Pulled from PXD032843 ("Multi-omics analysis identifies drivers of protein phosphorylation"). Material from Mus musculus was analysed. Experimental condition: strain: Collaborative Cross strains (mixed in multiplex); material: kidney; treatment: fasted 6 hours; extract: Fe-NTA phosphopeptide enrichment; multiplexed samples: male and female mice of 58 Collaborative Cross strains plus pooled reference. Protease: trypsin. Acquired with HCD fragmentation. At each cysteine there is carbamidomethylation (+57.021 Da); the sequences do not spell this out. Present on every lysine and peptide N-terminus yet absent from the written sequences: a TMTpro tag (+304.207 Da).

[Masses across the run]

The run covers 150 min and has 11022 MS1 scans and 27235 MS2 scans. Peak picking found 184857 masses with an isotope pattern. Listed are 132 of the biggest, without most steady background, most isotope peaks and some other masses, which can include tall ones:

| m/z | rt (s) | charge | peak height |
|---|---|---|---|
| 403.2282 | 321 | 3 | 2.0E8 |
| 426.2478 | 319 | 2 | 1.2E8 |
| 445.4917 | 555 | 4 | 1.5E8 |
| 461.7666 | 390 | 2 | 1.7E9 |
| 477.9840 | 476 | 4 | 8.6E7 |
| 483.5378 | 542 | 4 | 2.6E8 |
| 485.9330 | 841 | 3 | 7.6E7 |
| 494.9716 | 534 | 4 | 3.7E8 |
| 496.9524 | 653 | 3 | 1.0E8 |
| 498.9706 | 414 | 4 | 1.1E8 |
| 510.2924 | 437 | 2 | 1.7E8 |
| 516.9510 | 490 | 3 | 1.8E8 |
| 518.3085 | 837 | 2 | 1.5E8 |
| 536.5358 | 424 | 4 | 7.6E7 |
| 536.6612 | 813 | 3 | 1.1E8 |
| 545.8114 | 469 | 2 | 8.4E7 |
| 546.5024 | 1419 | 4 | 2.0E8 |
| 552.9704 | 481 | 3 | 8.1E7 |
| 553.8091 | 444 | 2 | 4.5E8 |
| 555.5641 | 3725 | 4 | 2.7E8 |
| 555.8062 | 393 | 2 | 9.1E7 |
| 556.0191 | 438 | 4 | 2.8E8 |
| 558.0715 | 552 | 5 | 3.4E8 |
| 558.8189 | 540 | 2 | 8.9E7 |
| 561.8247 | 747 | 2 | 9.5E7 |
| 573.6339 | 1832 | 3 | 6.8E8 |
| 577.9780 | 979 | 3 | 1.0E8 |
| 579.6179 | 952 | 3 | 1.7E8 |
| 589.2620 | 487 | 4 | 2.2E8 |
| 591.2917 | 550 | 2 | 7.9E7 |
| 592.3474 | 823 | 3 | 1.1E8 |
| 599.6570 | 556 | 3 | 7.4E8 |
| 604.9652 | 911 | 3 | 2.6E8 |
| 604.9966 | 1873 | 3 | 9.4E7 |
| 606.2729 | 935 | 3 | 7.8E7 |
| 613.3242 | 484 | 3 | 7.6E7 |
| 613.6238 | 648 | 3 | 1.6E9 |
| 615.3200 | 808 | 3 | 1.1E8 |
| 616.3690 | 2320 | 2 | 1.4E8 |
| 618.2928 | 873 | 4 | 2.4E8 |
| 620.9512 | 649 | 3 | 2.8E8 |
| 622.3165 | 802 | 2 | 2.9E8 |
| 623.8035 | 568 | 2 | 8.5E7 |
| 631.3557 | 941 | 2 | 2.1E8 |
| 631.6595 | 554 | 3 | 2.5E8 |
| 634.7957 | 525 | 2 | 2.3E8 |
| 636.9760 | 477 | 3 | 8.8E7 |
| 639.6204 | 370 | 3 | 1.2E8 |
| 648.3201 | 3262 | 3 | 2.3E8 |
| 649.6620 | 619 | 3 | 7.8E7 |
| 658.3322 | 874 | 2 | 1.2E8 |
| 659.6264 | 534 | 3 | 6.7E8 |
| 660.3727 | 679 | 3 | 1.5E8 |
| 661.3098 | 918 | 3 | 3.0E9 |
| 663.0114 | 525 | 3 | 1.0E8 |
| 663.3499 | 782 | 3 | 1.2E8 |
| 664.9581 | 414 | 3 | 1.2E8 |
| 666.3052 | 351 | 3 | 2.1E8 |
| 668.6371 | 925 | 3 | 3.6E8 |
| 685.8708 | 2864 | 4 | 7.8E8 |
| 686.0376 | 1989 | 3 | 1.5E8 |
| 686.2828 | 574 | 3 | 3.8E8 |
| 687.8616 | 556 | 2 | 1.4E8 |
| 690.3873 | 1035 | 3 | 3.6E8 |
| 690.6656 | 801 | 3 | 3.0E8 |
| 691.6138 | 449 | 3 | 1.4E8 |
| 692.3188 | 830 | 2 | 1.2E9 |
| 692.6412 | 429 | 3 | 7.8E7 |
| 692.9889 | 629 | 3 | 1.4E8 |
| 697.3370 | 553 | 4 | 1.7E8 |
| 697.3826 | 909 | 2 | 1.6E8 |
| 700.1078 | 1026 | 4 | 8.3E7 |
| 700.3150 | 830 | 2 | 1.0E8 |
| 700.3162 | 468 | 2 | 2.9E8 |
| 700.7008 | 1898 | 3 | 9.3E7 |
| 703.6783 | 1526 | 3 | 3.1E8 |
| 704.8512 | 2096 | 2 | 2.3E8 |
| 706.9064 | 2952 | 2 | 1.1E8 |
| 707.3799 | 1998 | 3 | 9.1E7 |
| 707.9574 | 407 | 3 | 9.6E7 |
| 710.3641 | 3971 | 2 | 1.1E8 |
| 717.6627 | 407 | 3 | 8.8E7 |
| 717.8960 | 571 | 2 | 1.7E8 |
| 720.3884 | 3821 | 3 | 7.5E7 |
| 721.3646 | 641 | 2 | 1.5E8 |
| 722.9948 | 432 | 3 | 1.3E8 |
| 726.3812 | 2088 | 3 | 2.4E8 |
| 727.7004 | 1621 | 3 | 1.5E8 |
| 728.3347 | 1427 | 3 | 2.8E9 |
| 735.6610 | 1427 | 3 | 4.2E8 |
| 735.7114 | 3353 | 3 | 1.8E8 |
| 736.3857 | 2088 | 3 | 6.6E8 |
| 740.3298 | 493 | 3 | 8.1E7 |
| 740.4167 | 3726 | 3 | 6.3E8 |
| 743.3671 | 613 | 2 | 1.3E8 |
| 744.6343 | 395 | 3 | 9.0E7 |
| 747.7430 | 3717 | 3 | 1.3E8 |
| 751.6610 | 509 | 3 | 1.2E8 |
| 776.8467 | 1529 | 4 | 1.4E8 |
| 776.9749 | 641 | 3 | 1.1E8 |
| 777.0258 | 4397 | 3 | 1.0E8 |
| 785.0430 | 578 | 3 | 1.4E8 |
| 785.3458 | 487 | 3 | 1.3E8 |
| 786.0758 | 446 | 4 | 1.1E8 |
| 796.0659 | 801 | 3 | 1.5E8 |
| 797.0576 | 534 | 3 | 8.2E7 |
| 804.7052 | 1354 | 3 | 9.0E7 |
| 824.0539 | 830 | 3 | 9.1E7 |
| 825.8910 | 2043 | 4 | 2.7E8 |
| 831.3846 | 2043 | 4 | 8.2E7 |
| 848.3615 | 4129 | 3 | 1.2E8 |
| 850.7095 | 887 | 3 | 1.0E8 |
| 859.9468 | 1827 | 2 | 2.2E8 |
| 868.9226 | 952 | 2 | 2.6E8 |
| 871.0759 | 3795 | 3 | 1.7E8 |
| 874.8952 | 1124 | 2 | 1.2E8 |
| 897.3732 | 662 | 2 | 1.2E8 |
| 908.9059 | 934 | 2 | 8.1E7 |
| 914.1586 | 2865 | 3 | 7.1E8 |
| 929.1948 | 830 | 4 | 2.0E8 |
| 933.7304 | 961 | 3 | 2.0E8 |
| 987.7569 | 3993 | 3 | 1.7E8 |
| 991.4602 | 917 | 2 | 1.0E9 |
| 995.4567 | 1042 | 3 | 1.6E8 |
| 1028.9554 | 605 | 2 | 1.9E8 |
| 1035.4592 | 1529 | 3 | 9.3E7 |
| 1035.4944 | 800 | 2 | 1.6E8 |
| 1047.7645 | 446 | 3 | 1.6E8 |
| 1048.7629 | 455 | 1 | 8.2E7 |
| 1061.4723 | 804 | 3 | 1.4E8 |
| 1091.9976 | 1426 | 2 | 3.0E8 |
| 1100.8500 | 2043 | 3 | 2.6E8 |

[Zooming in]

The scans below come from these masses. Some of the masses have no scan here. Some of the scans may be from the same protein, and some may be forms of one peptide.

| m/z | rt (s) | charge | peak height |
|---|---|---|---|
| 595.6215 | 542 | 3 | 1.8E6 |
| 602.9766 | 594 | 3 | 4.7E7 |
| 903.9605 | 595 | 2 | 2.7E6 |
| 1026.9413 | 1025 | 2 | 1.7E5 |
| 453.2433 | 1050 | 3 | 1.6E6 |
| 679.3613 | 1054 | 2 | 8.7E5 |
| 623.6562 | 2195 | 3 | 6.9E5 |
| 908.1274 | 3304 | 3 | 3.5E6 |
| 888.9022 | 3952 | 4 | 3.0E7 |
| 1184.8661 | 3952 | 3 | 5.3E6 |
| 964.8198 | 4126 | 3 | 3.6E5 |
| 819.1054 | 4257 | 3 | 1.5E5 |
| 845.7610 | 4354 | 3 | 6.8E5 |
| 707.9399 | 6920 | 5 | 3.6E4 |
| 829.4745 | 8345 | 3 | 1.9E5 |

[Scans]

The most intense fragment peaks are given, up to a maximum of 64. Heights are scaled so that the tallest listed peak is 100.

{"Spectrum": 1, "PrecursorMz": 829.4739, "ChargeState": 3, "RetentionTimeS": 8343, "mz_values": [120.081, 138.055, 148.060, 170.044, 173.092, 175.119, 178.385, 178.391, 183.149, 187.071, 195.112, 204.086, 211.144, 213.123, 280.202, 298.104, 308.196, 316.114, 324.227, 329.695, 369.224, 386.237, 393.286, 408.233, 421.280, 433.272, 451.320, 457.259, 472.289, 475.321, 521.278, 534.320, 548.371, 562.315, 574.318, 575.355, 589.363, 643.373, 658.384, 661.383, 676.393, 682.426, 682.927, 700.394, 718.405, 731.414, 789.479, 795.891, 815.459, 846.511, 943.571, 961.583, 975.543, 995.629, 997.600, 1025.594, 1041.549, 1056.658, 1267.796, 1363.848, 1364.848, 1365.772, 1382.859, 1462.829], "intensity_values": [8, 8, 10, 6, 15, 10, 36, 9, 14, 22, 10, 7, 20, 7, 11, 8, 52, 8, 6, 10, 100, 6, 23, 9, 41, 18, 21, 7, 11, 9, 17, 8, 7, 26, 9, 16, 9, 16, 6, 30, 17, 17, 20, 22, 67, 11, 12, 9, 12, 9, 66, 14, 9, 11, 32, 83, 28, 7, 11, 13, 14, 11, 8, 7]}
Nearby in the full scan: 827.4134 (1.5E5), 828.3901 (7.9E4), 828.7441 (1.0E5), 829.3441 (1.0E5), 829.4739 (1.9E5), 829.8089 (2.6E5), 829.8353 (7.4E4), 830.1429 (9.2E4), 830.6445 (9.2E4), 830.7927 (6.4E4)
Likeliest peptide: QEVGPPLPPLLPPLIAT[+79.9663]PPR (very strong, 99%)
Source protein: Little elongation complex subunit 1 (Ice1, E9Q286)
Marked peaks:
175.119,y(1)
369.224,y(3)
1041.549,y(9)
521.278,y(9)^2
731.414,y(13)^2
433.272,b(1)
562.315,b(2)
661.383,b(3)
718.405,b(4)
815.459,b(5)
1025.594,b(7)
846.511,y(8)-H3PO4
943.571,y(9)-H3PO4
472.289,y(9)-H3PO4^2
1056.658,y(10)-H3PO4
1363.848,y(13)-H3PO4
682.426,y(13)-H3PO4^2
643.373,b(3)-H2O
700.394,b(4)-H2O
534.320,a(2)
997.600,a(7)
183.149,internal PL-CO
195.112,internal PP
211.144,internal PL
308.196,internal PPL
324.227,internal PLL
421.280,internal LPPL
682.927,y(13)-H3PO4^2 isotope
1364.848,y(13)-H3PO4 isotope

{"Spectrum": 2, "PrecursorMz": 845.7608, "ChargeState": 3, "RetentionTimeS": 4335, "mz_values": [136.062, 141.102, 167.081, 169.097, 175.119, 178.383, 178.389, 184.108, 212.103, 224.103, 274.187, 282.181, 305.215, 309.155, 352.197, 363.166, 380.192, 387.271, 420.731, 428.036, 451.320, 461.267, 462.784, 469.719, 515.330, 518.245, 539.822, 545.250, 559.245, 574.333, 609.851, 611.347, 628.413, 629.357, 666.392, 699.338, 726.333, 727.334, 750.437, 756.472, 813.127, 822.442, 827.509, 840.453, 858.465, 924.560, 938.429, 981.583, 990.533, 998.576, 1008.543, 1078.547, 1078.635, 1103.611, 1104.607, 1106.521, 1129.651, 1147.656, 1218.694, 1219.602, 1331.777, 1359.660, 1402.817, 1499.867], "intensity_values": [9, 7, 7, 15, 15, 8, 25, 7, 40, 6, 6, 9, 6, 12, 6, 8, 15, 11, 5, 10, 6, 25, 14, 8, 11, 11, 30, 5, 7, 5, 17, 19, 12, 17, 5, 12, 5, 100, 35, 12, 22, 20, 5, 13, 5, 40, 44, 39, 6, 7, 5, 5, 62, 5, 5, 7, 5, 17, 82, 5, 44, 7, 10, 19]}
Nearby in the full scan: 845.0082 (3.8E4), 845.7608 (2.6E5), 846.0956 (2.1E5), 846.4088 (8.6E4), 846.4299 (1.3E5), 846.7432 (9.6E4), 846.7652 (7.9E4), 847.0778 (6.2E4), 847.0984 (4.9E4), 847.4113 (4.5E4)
Likeliest peptide: SS[+79.9663]PAPNPALAS[+79.9663]PGPAQLQLVR (moderate, 70%); S[+79.9663]SPAPNPALAS[+79.9663]PGPAQLQLVR (very weak, 25%)
The doubt is over which residue is modified.
Source protein: KN motif and ankyrin repeat domain-containing protein 3 (Kank3, Q9Z1P7)
Marked peaks under the best match:
175.119,y(1)
274.187,y(2)
387.271,y(3)
515.330,y(4)
628.413,y(5)
756.472,y(6)
827.509,y(7)
924.560,y(8)
462.784,y(8)^2
981.583,y(9)
1078.635,y(10)
539.822,y(10)^2
559.245,b(2)
727.334,b(4)
938.429,b(6)
1106.521,b(8)
1219.602,b(9)
1147.656,y(11)-H3PO4
574.333,y(11)-H3PO4^2
1218.694,y(12)-H3PO4
609.851,y(12)-H3PO4^2
1331.777,y(13)-H3PO4
666.392,y(13)-H3PO4^2
1402.817,y(14)-H3PO4
1499.867,y(15)-H3PO4
750.437,y(15)-H3PO4^2
461.267,b(2)-H3PO4
629.357,b(4)-H3PO4
840.453,b(6)-H3PO4
1008.543,b(8)-H3PO4
1359.660,b(11)-H3PO4
699.338,a(4)
141.102,internal PA-CO
169.097,internal PA
184.108,internal PN-CO
212.103,internal PN
282.181,internal PAL
309.155,internal PNP
380.192,internal PAPN
305.215,intact tag

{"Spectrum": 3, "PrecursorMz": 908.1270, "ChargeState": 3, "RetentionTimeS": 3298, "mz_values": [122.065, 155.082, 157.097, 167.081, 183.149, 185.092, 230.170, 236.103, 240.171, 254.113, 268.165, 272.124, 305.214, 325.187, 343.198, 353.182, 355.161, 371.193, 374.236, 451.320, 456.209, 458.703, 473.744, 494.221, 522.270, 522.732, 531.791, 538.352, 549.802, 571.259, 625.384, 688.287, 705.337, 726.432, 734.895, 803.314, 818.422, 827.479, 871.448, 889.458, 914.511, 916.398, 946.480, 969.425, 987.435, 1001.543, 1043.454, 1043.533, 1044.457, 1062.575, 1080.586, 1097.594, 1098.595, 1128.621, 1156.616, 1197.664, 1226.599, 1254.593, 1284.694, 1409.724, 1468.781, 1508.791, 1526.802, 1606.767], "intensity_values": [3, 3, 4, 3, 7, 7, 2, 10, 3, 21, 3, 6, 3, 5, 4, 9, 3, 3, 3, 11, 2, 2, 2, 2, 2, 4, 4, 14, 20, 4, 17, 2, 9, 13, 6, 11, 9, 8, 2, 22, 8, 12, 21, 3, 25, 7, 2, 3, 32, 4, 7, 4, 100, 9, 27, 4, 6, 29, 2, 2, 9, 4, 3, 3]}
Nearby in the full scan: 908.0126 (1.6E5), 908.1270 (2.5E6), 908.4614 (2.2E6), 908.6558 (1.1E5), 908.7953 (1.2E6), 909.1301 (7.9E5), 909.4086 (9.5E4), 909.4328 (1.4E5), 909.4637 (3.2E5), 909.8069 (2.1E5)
Likeliest peptide: S[+79.9663]SEDLAGPLPSSVPSSTTSSK (moderate, 70%); SS[+79.9663]EDLAGPLPSSVPSSTTSSK (very weak, 25%)
The doubt is over which residue is modified.
Source protein: Isoform 3 of SH2B adapter protein 1 (Sh2b1, Q91ZM2-3) (or a close relative)
Marked peaks under the best match:
451.320,y(1)
538.352,y(2)
625.384,y(3)
726.432,y(4)
827.479,y(5)
914.511,y(6)
1001.543,y(7)
1098.595,y(8)
549.802,y(8)^2
1197.664,y(9)
1284.694,y(10)
1468.781,y(12)
734.895,y(12)^2
688.287,b(3)
803.314,b(4)
916.398,b(5)
987.435,b(6)
1044.457,b(7)
1254.593,b(9)
1080.586,y(8)-H2O
705.337,b(4)-H3PO4
818.422,b(5)-H3PO4
889.458,b(6)-H3PO4
969.425,b(6)-H2O
946.480,b(7)-H3PO4
1043.533,b(8)-H3PO4
1156.616,b(9)-H3PO4
1526.802,b(13)-H3PO4
1606.767,b(13)-H2O
1226.599,a(9)
155.082,internal GP
157.097,internal PS-CO
167.081,internal PS-H2O
185.092,internal PS
254.113,internal PSS-H2O
268.165,internal GPL
272.124,internal PSS
371.193,internal PSSV
305.214,intact tag

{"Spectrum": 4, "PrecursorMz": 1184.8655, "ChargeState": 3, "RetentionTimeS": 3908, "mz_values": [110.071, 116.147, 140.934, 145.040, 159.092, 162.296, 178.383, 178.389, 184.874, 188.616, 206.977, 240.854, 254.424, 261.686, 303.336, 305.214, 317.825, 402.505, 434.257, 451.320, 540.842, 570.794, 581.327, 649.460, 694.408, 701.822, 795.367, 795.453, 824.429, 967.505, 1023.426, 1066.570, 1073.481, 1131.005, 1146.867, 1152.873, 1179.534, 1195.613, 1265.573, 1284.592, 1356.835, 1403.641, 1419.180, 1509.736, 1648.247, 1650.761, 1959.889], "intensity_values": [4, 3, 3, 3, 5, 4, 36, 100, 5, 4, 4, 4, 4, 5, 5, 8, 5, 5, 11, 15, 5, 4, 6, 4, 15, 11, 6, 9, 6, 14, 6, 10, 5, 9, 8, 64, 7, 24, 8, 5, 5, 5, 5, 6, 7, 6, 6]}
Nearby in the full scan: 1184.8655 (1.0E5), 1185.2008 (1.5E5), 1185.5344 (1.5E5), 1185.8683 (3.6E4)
Likeliest peptide: EFITGDVEPTDAESAWHS[+79.9663]ENEEEDK (very strong, 98%)
Source protein: Nucleosome assembly protein 1-like 4 (Nap1l4, Q78ZA7)
Marked peaks:
451.320,y(1)
824.429,y(4)
434.257,b(1)
581.327,b(2)
694.408,b(3)
795.453,b(4)
967.505,b(6)
1066.570,b(7)
1195.613,b(8)
1265.573,y(8)-H3PO4
701.822,y(9)-H3PO4^2
110.071,imm(H)
159.092,imm(W)
305.214,intact tag

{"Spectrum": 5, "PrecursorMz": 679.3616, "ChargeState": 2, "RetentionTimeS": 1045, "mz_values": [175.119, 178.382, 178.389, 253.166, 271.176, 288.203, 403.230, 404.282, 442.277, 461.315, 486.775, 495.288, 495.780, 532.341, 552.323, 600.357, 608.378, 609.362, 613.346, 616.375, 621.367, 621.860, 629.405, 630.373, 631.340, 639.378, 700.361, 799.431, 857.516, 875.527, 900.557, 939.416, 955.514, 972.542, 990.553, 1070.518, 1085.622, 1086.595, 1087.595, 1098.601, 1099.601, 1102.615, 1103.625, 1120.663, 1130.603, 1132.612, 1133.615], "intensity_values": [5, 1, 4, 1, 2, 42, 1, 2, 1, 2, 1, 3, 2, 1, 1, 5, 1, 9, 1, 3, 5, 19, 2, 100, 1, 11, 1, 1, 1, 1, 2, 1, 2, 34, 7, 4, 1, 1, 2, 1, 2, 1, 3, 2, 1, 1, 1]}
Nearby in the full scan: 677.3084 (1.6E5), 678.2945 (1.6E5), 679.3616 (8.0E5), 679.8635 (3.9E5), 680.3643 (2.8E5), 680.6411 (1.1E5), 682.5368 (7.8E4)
Likeliest peptide: RVS[+79.9663]VEDLR (very strong, 99%)
Source protein: RNA-binding protein 12B-A (Rbm12b1, Q80YR9) (or a close relative)
Marked peaks:
175.119,y(1)
288.203,y(2)
403.230,y(3)
631.340,y(5)
461.315,b(1)
1070.518,b(6)
271.176,y(2)-NH3
700.361,y(6)-H3PO4
799.431,y(7)-H3PO4
629.405,b(3)-H3PO4
857.516,b(5)-H3PO4
972.542,b(6)-H3PO4
486.775,b(6)-H3PO4^2
1085.622,b(7)-H3PO4
630.373,prec-H3PO4^2

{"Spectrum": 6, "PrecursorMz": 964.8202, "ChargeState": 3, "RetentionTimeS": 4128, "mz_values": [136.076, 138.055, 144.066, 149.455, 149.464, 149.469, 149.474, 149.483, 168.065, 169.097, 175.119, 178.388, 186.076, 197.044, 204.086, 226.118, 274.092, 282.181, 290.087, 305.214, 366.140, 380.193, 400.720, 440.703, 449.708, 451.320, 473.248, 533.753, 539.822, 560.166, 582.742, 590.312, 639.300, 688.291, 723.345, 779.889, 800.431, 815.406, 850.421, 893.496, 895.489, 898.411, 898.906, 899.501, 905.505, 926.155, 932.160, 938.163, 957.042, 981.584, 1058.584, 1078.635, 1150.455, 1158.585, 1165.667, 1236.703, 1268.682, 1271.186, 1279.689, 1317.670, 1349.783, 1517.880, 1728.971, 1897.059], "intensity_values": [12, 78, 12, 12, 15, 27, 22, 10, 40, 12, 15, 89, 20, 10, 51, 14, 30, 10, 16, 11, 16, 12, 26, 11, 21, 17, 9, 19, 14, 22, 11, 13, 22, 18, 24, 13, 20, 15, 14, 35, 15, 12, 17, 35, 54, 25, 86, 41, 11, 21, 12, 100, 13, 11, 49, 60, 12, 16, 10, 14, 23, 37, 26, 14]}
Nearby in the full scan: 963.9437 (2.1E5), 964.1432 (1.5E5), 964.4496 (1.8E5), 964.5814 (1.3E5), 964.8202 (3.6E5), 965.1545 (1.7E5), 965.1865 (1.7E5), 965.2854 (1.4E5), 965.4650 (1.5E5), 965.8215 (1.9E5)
Likeliest peptide: GSGRS[+79.9663]S[+79.9663]PAPNPALASPGPAQLQLVR (weak, 45%); GS[+79.9663]GRSS[+79.9663]PAPNPALASPGPAQLQLVR (weak, 40%); GS[+79.9663]GRS[+79.9663]SPAPNPALASPGPAQLQLVR (very weak, 5%)
The doubt is over which residue is modified.
Source protein: KN motif and ankyrin repeat domain-containing protein 3 (Kank3, Q9Z1P7)
Marked peaks under the best match:
175.119,y(1)
981.584,y(9)
1078.635,y(10)
539.822,y(10)^2
1165.667,y(11)
1236.703,y(12)
1349.783,y(13)
1517.880,y(15)
1728.971,y(17)
1897.059,y(19)
582.742,b(8)^2
688.291,b(10)^2
898.411,b(6)-H3PO4
449.708,b(6)-H3PO4^2
533.753,b(8)-H3PO4^2
639.300,b(10)-H3PO4^2
723.345,b(12)-H3PO4^2
779.889,b(13)-H3PO4^2
815.406,b(14)-H3PO4^2
898.906,b(15)-H2O^2
932.160,prec-H3PO4^3
226.118,internal GPA
282.181,internal PAL
380.193,internal PAPN
305.214,intact tag

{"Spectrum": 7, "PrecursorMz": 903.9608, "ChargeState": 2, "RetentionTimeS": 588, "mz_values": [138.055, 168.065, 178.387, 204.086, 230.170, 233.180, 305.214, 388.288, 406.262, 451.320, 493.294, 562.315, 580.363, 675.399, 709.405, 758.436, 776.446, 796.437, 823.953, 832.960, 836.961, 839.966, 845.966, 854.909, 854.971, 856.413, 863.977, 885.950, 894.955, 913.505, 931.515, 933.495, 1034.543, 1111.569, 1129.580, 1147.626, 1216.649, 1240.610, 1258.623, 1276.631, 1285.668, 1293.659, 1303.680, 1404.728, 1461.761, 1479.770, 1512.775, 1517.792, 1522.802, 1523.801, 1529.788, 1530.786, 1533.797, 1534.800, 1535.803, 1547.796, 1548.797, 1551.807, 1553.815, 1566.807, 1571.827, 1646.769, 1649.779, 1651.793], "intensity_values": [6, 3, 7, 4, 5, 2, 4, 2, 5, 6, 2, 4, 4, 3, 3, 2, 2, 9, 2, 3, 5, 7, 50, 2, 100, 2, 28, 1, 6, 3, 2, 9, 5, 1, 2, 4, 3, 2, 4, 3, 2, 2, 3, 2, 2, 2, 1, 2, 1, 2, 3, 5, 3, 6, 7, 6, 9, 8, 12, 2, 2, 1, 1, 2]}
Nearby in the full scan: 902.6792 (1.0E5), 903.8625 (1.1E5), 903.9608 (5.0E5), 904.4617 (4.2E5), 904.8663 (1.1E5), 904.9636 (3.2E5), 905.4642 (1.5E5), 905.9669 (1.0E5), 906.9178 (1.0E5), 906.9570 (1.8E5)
Likeliest peptide: TSS[+79.9663]LTHSEEK (strong, 95%)
Source protein: Ran-binding protein 3 (Ranbp3, Q9CT10)
Marked peaks:
451.320,y(1)
580.363,y(2)
709.405,y(3)
796.437,y(4)
933.495,y(5)
1034.543,y(6)
1147.626,y(7)
406.262,b(1)
493.294,b(2)
1216.649,y(8)-H3PO4
1303.680,y(9)-H3PO4
562.315,b(3)-H3PO4
675.399,b(4)-H3PO4
776.446,b(5)-H3PO4
856.413,b(5)-H2O
913.505,b(6)-H3PO4
1129.580,b(8)-H3PO4
1258.623,b(9)-H3PO4
854.971,prec-H3PO4^2
894.955,prec-H2O^2
305.214,intact tag

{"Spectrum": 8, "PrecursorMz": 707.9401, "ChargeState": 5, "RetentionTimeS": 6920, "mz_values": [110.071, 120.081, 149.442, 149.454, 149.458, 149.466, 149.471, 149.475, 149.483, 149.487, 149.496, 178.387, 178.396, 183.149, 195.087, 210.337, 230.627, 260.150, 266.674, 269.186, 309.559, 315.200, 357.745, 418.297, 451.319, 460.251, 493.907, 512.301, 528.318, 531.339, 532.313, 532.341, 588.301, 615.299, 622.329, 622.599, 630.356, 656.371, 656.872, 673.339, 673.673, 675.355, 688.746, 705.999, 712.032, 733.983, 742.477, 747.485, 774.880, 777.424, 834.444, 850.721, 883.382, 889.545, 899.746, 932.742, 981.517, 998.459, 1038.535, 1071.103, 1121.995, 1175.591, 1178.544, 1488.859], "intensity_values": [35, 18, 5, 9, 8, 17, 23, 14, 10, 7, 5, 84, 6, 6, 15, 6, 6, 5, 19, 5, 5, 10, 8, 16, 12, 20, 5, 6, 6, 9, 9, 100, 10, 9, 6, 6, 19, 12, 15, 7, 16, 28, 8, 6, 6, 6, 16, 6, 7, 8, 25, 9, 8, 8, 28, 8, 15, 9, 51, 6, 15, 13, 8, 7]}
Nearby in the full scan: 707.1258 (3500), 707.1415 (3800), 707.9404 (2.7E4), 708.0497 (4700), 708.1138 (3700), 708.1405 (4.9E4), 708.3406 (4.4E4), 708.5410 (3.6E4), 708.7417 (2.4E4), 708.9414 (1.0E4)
Likeliest peptide: INPLFGHLDMHS[+79.9663]GGQSGPMHGFGFGLPTSR (weak, 50%); INPLFGHLDMHSGGQS[+79.9663]GPMHGFGFGLPTSR (very weak, 35%)
The doubt is over which residue is modified.
Source protein: Branched-chain alpha-ketoacid dehydrogenase kinase (Bckdk, O55028)
Marked peaks under the best match:
460.251,y(4)
230.627,y(4)^2
630.356,y(6)
777.424,y(7)
834.444,y(8)
981.517,y(9)
1038.535,y(10)
1175.591,y(11)
588.301,y(11)^2
418.297,b(1)
532.341,b(2)
742.477,b(4)
889.545,b(5)
656.371,b(9)^2
998.459,y(20)-H3PO4^2
195.087,internal GH
110.071,imm(H)
120.081,imm(F)
656.872,b(9)^2 isotope

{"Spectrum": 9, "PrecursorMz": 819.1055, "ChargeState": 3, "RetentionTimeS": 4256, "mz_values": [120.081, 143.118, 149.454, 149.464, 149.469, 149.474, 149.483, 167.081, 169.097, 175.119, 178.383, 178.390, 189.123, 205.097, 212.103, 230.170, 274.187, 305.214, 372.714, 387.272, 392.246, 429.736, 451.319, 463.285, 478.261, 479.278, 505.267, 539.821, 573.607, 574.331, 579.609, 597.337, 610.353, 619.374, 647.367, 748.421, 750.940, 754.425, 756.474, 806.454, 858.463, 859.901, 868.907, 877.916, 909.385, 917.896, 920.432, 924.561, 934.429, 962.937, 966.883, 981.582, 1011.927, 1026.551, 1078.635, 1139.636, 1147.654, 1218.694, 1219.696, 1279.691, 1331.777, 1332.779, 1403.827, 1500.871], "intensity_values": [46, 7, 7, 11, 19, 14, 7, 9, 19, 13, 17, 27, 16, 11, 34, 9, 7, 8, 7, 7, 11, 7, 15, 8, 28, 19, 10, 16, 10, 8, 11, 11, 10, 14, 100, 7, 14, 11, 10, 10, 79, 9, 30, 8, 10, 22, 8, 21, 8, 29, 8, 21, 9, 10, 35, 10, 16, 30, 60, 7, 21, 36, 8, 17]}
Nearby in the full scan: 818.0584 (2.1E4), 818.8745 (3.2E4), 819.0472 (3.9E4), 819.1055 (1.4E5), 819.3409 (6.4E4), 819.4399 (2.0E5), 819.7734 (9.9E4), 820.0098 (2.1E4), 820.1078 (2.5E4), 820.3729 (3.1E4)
Likeliest peptide: SSPAPNPALAS[+79.9663]PGPAQLQLVR (very strong, 99%)
Source protein: KN motif and ankyrin repeat domain-containing protein 3 (Kank3, Q9Z1P7)
Marked peaks:
175.119,y(1)
274.187,y(2)
387.272,y(3)
756.474,y(6)
924.561,y(8)
981.582,y(9)
1078.635,y(10)
539.821,y(10)^2
392.246,b(1)
479.278,b(2)
647.367,b(4)
858.463,b(6)
1026.551,b(8)
1139.636,b(9)
1147.654,y(11)-H3PO4
574.331,y(11)-H3PO4^2
1218.694,y(12)-H3PO4
1331.777,y(13)-H3PO4
1279.691,b(11)-H3PO4
619.374,a(4)
305.214,intact tag

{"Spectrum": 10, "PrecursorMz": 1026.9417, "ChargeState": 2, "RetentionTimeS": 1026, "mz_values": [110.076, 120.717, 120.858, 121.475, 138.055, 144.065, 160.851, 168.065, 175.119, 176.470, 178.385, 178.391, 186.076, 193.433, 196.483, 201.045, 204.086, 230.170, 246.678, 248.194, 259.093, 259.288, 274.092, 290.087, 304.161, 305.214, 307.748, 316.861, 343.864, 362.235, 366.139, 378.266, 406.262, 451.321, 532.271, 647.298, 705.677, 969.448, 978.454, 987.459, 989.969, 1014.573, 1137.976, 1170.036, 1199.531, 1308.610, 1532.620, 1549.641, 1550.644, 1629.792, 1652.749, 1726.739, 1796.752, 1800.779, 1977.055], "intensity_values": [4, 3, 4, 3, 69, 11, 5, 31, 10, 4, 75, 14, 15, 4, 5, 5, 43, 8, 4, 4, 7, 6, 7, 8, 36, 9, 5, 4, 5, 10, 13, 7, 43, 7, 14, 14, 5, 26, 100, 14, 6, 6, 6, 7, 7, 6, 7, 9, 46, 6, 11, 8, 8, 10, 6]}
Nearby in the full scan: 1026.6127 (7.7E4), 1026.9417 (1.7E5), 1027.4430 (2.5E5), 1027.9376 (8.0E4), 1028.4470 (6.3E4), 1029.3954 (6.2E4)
Likeliest peptide: TPS[+79.9663]SGTMSSADDLDER (very weak, 35%); TPSS[+79.9663]GTMSSADDLDER (very weak, 30%); TPSSGT[+79.9663]MSSADDLDER (very weak, 10%); TPSSGTMS[+79.9663]SADDLDER (very weak, 10%); something unlisted (very weak, 15%)
The doubt is over which residue is modified.
Source protein: Rho GTPase-activating protein 29 (Arhgap29, Q8CGF1)
Marked peaks under the best match:
175.119,y(1)
304.161,y(2)
532.271,y(4)
647.298,y(5)
406.262,b(1)
1549.641,y(15)-H3PO4
1308.610,b(11)-H3PO4
378.266,a(1)
305.214,intact tag

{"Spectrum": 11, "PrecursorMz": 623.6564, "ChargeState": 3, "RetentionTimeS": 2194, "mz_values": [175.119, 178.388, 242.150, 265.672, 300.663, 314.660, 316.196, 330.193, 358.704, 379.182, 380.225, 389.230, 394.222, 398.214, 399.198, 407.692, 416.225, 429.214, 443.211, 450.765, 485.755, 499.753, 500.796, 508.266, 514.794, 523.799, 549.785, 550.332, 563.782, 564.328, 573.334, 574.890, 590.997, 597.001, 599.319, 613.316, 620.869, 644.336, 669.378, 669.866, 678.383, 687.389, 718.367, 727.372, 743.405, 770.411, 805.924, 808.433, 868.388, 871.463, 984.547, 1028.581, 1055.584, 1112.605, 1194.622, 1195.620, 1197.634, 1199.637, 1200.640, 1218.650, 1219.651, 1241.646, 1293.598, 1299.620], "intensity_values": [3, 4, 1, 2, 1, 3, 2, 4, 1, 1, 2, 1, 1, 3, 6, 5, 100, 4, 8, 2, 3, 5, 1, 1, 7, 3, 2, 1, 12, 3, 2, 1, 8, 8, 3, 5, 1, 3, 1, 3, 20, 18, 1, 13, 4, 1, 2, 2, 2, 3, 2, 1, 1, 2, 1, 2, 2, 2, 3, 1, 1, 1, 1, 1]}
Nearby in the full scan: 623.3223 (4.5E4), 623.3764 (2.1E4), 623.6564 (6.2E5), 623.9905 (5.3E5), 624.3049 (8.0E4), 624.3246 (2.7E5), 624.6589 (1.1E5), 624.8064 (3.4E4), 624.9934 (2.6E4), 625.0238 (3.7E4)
Likeliest peptide: RS[+79.9663]EGALQVLDPGSR (very strong, 99%)
Source protein: KN motif and ankyrin repeat domain-containing protein 3 (Kank3, Q9Z1P7)
Marked peaks:
175.119,y(1)
416.225,y(4)
644.336,y(6)
743.405,y(7)
871.463,y(8)
984.547,y(9)
1055.584,y(10)
1112.605,y(11)
1241.646,y(12)
314.660,b(2)^2
379.182,b(3)^2
407.692,b(4)^2
443.211,b(5)^2
499.753,b(6)^2
563.782,b(7)^2
613.316,b(8)^2
727.372,b(10)^2
398.214,y(4)-H2O
399.198,y(4)-NH3
265.672,b(2)-H3PO4^2
330.193,b(3)-H3PO4^2
358.704,b(4)-H3PO4^2
868.388,b(5)-NH3
394.222,b(5)-H3PO4^2
450.765,b(6)-H3PO4^2
1028.581,b(7)-H3PO4
514.794,b(7)-H3PO4^2
564.328,b(8)-H3PO4^2
620.869,b(9)-H3PO4^2
678.383,b(10)-H3PO4^2
718.367,b(10)-H2O^2
590.997,prec-H3PO4^3
242.150,internal LQ

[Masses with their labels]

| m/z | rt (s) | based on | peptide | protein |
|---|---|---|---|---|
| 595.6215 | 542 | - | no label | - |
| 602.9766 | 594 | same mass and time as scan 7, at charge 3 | TSS[+79.9663]LTHSEEK | Ranbp3 |
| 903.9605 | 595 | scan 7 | TSS[+79.9663]LTHSEEK | Ranbp3 |
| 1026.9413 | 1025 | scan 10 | TPS[+79.9663]SGTMSSADDLDER (site uncertain) | Arhgap29 |
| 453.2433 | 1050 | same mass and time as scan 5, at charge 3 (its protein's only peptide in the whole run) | RVS[+79.9663]VEDLR | Rbm12b1 (or a close relative) (rests on one peptide) |
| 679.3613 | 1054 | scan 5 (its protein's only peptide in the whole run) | RVS[+79.9663]VEDLR | Rbm12b1 (or a close relative) (rests on one peptide) |
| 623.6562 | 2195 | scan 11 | RS[+79.9663]EGALQVLDPGSR | Kank3 |
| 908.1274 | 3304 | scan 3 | S[+79.9663]SEDLAGPLPSSVPSSTTSSK (site uncertain) | Sh2b1 (or a close relative) |
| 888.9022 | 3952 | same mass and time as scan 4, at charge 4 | EFITGDVEPTDAESAWHS[+79.9663]ENEEEDK | Nap1l4 |
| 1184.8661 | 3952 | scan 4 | EFITGDVEPTDAESAWHS[+79.9663]ENEEEDK | Nap1l4 |
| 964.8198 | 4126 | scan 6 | GSGRS[+79.9663]S[+79.9663]PAPNPALASPGPAQLQLVR (site uncertain) | Kank3 |
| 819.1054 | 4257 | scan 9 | SSPAPNPALAS[+79.9663]PGPAQLQLVR | Kank3 |
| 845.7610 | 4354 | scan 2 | SS[+79.9663]PAPNPALAS[+79.9663]PGPAQLQLVR (site uncertain) | Kank3 |
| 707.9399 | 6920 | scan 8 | INPLFGHLDMHS[+79.9663]GGQSGPMHGFGFGLPTSR (site uncertain) | Bckdk |
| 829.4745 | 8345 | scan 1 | QEVGPPLPPLLPPLIAT[+79.9663]PPR | Ice1 |

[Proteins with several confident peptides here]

- Scans 2, 6, 9 and 11: 3 peptides of KN motif and ankyrin repeat domain-containing protein 3 (Kank3, Q9Z1P7). These scans cover residues 162-186 and 278-291 of its 791 residues.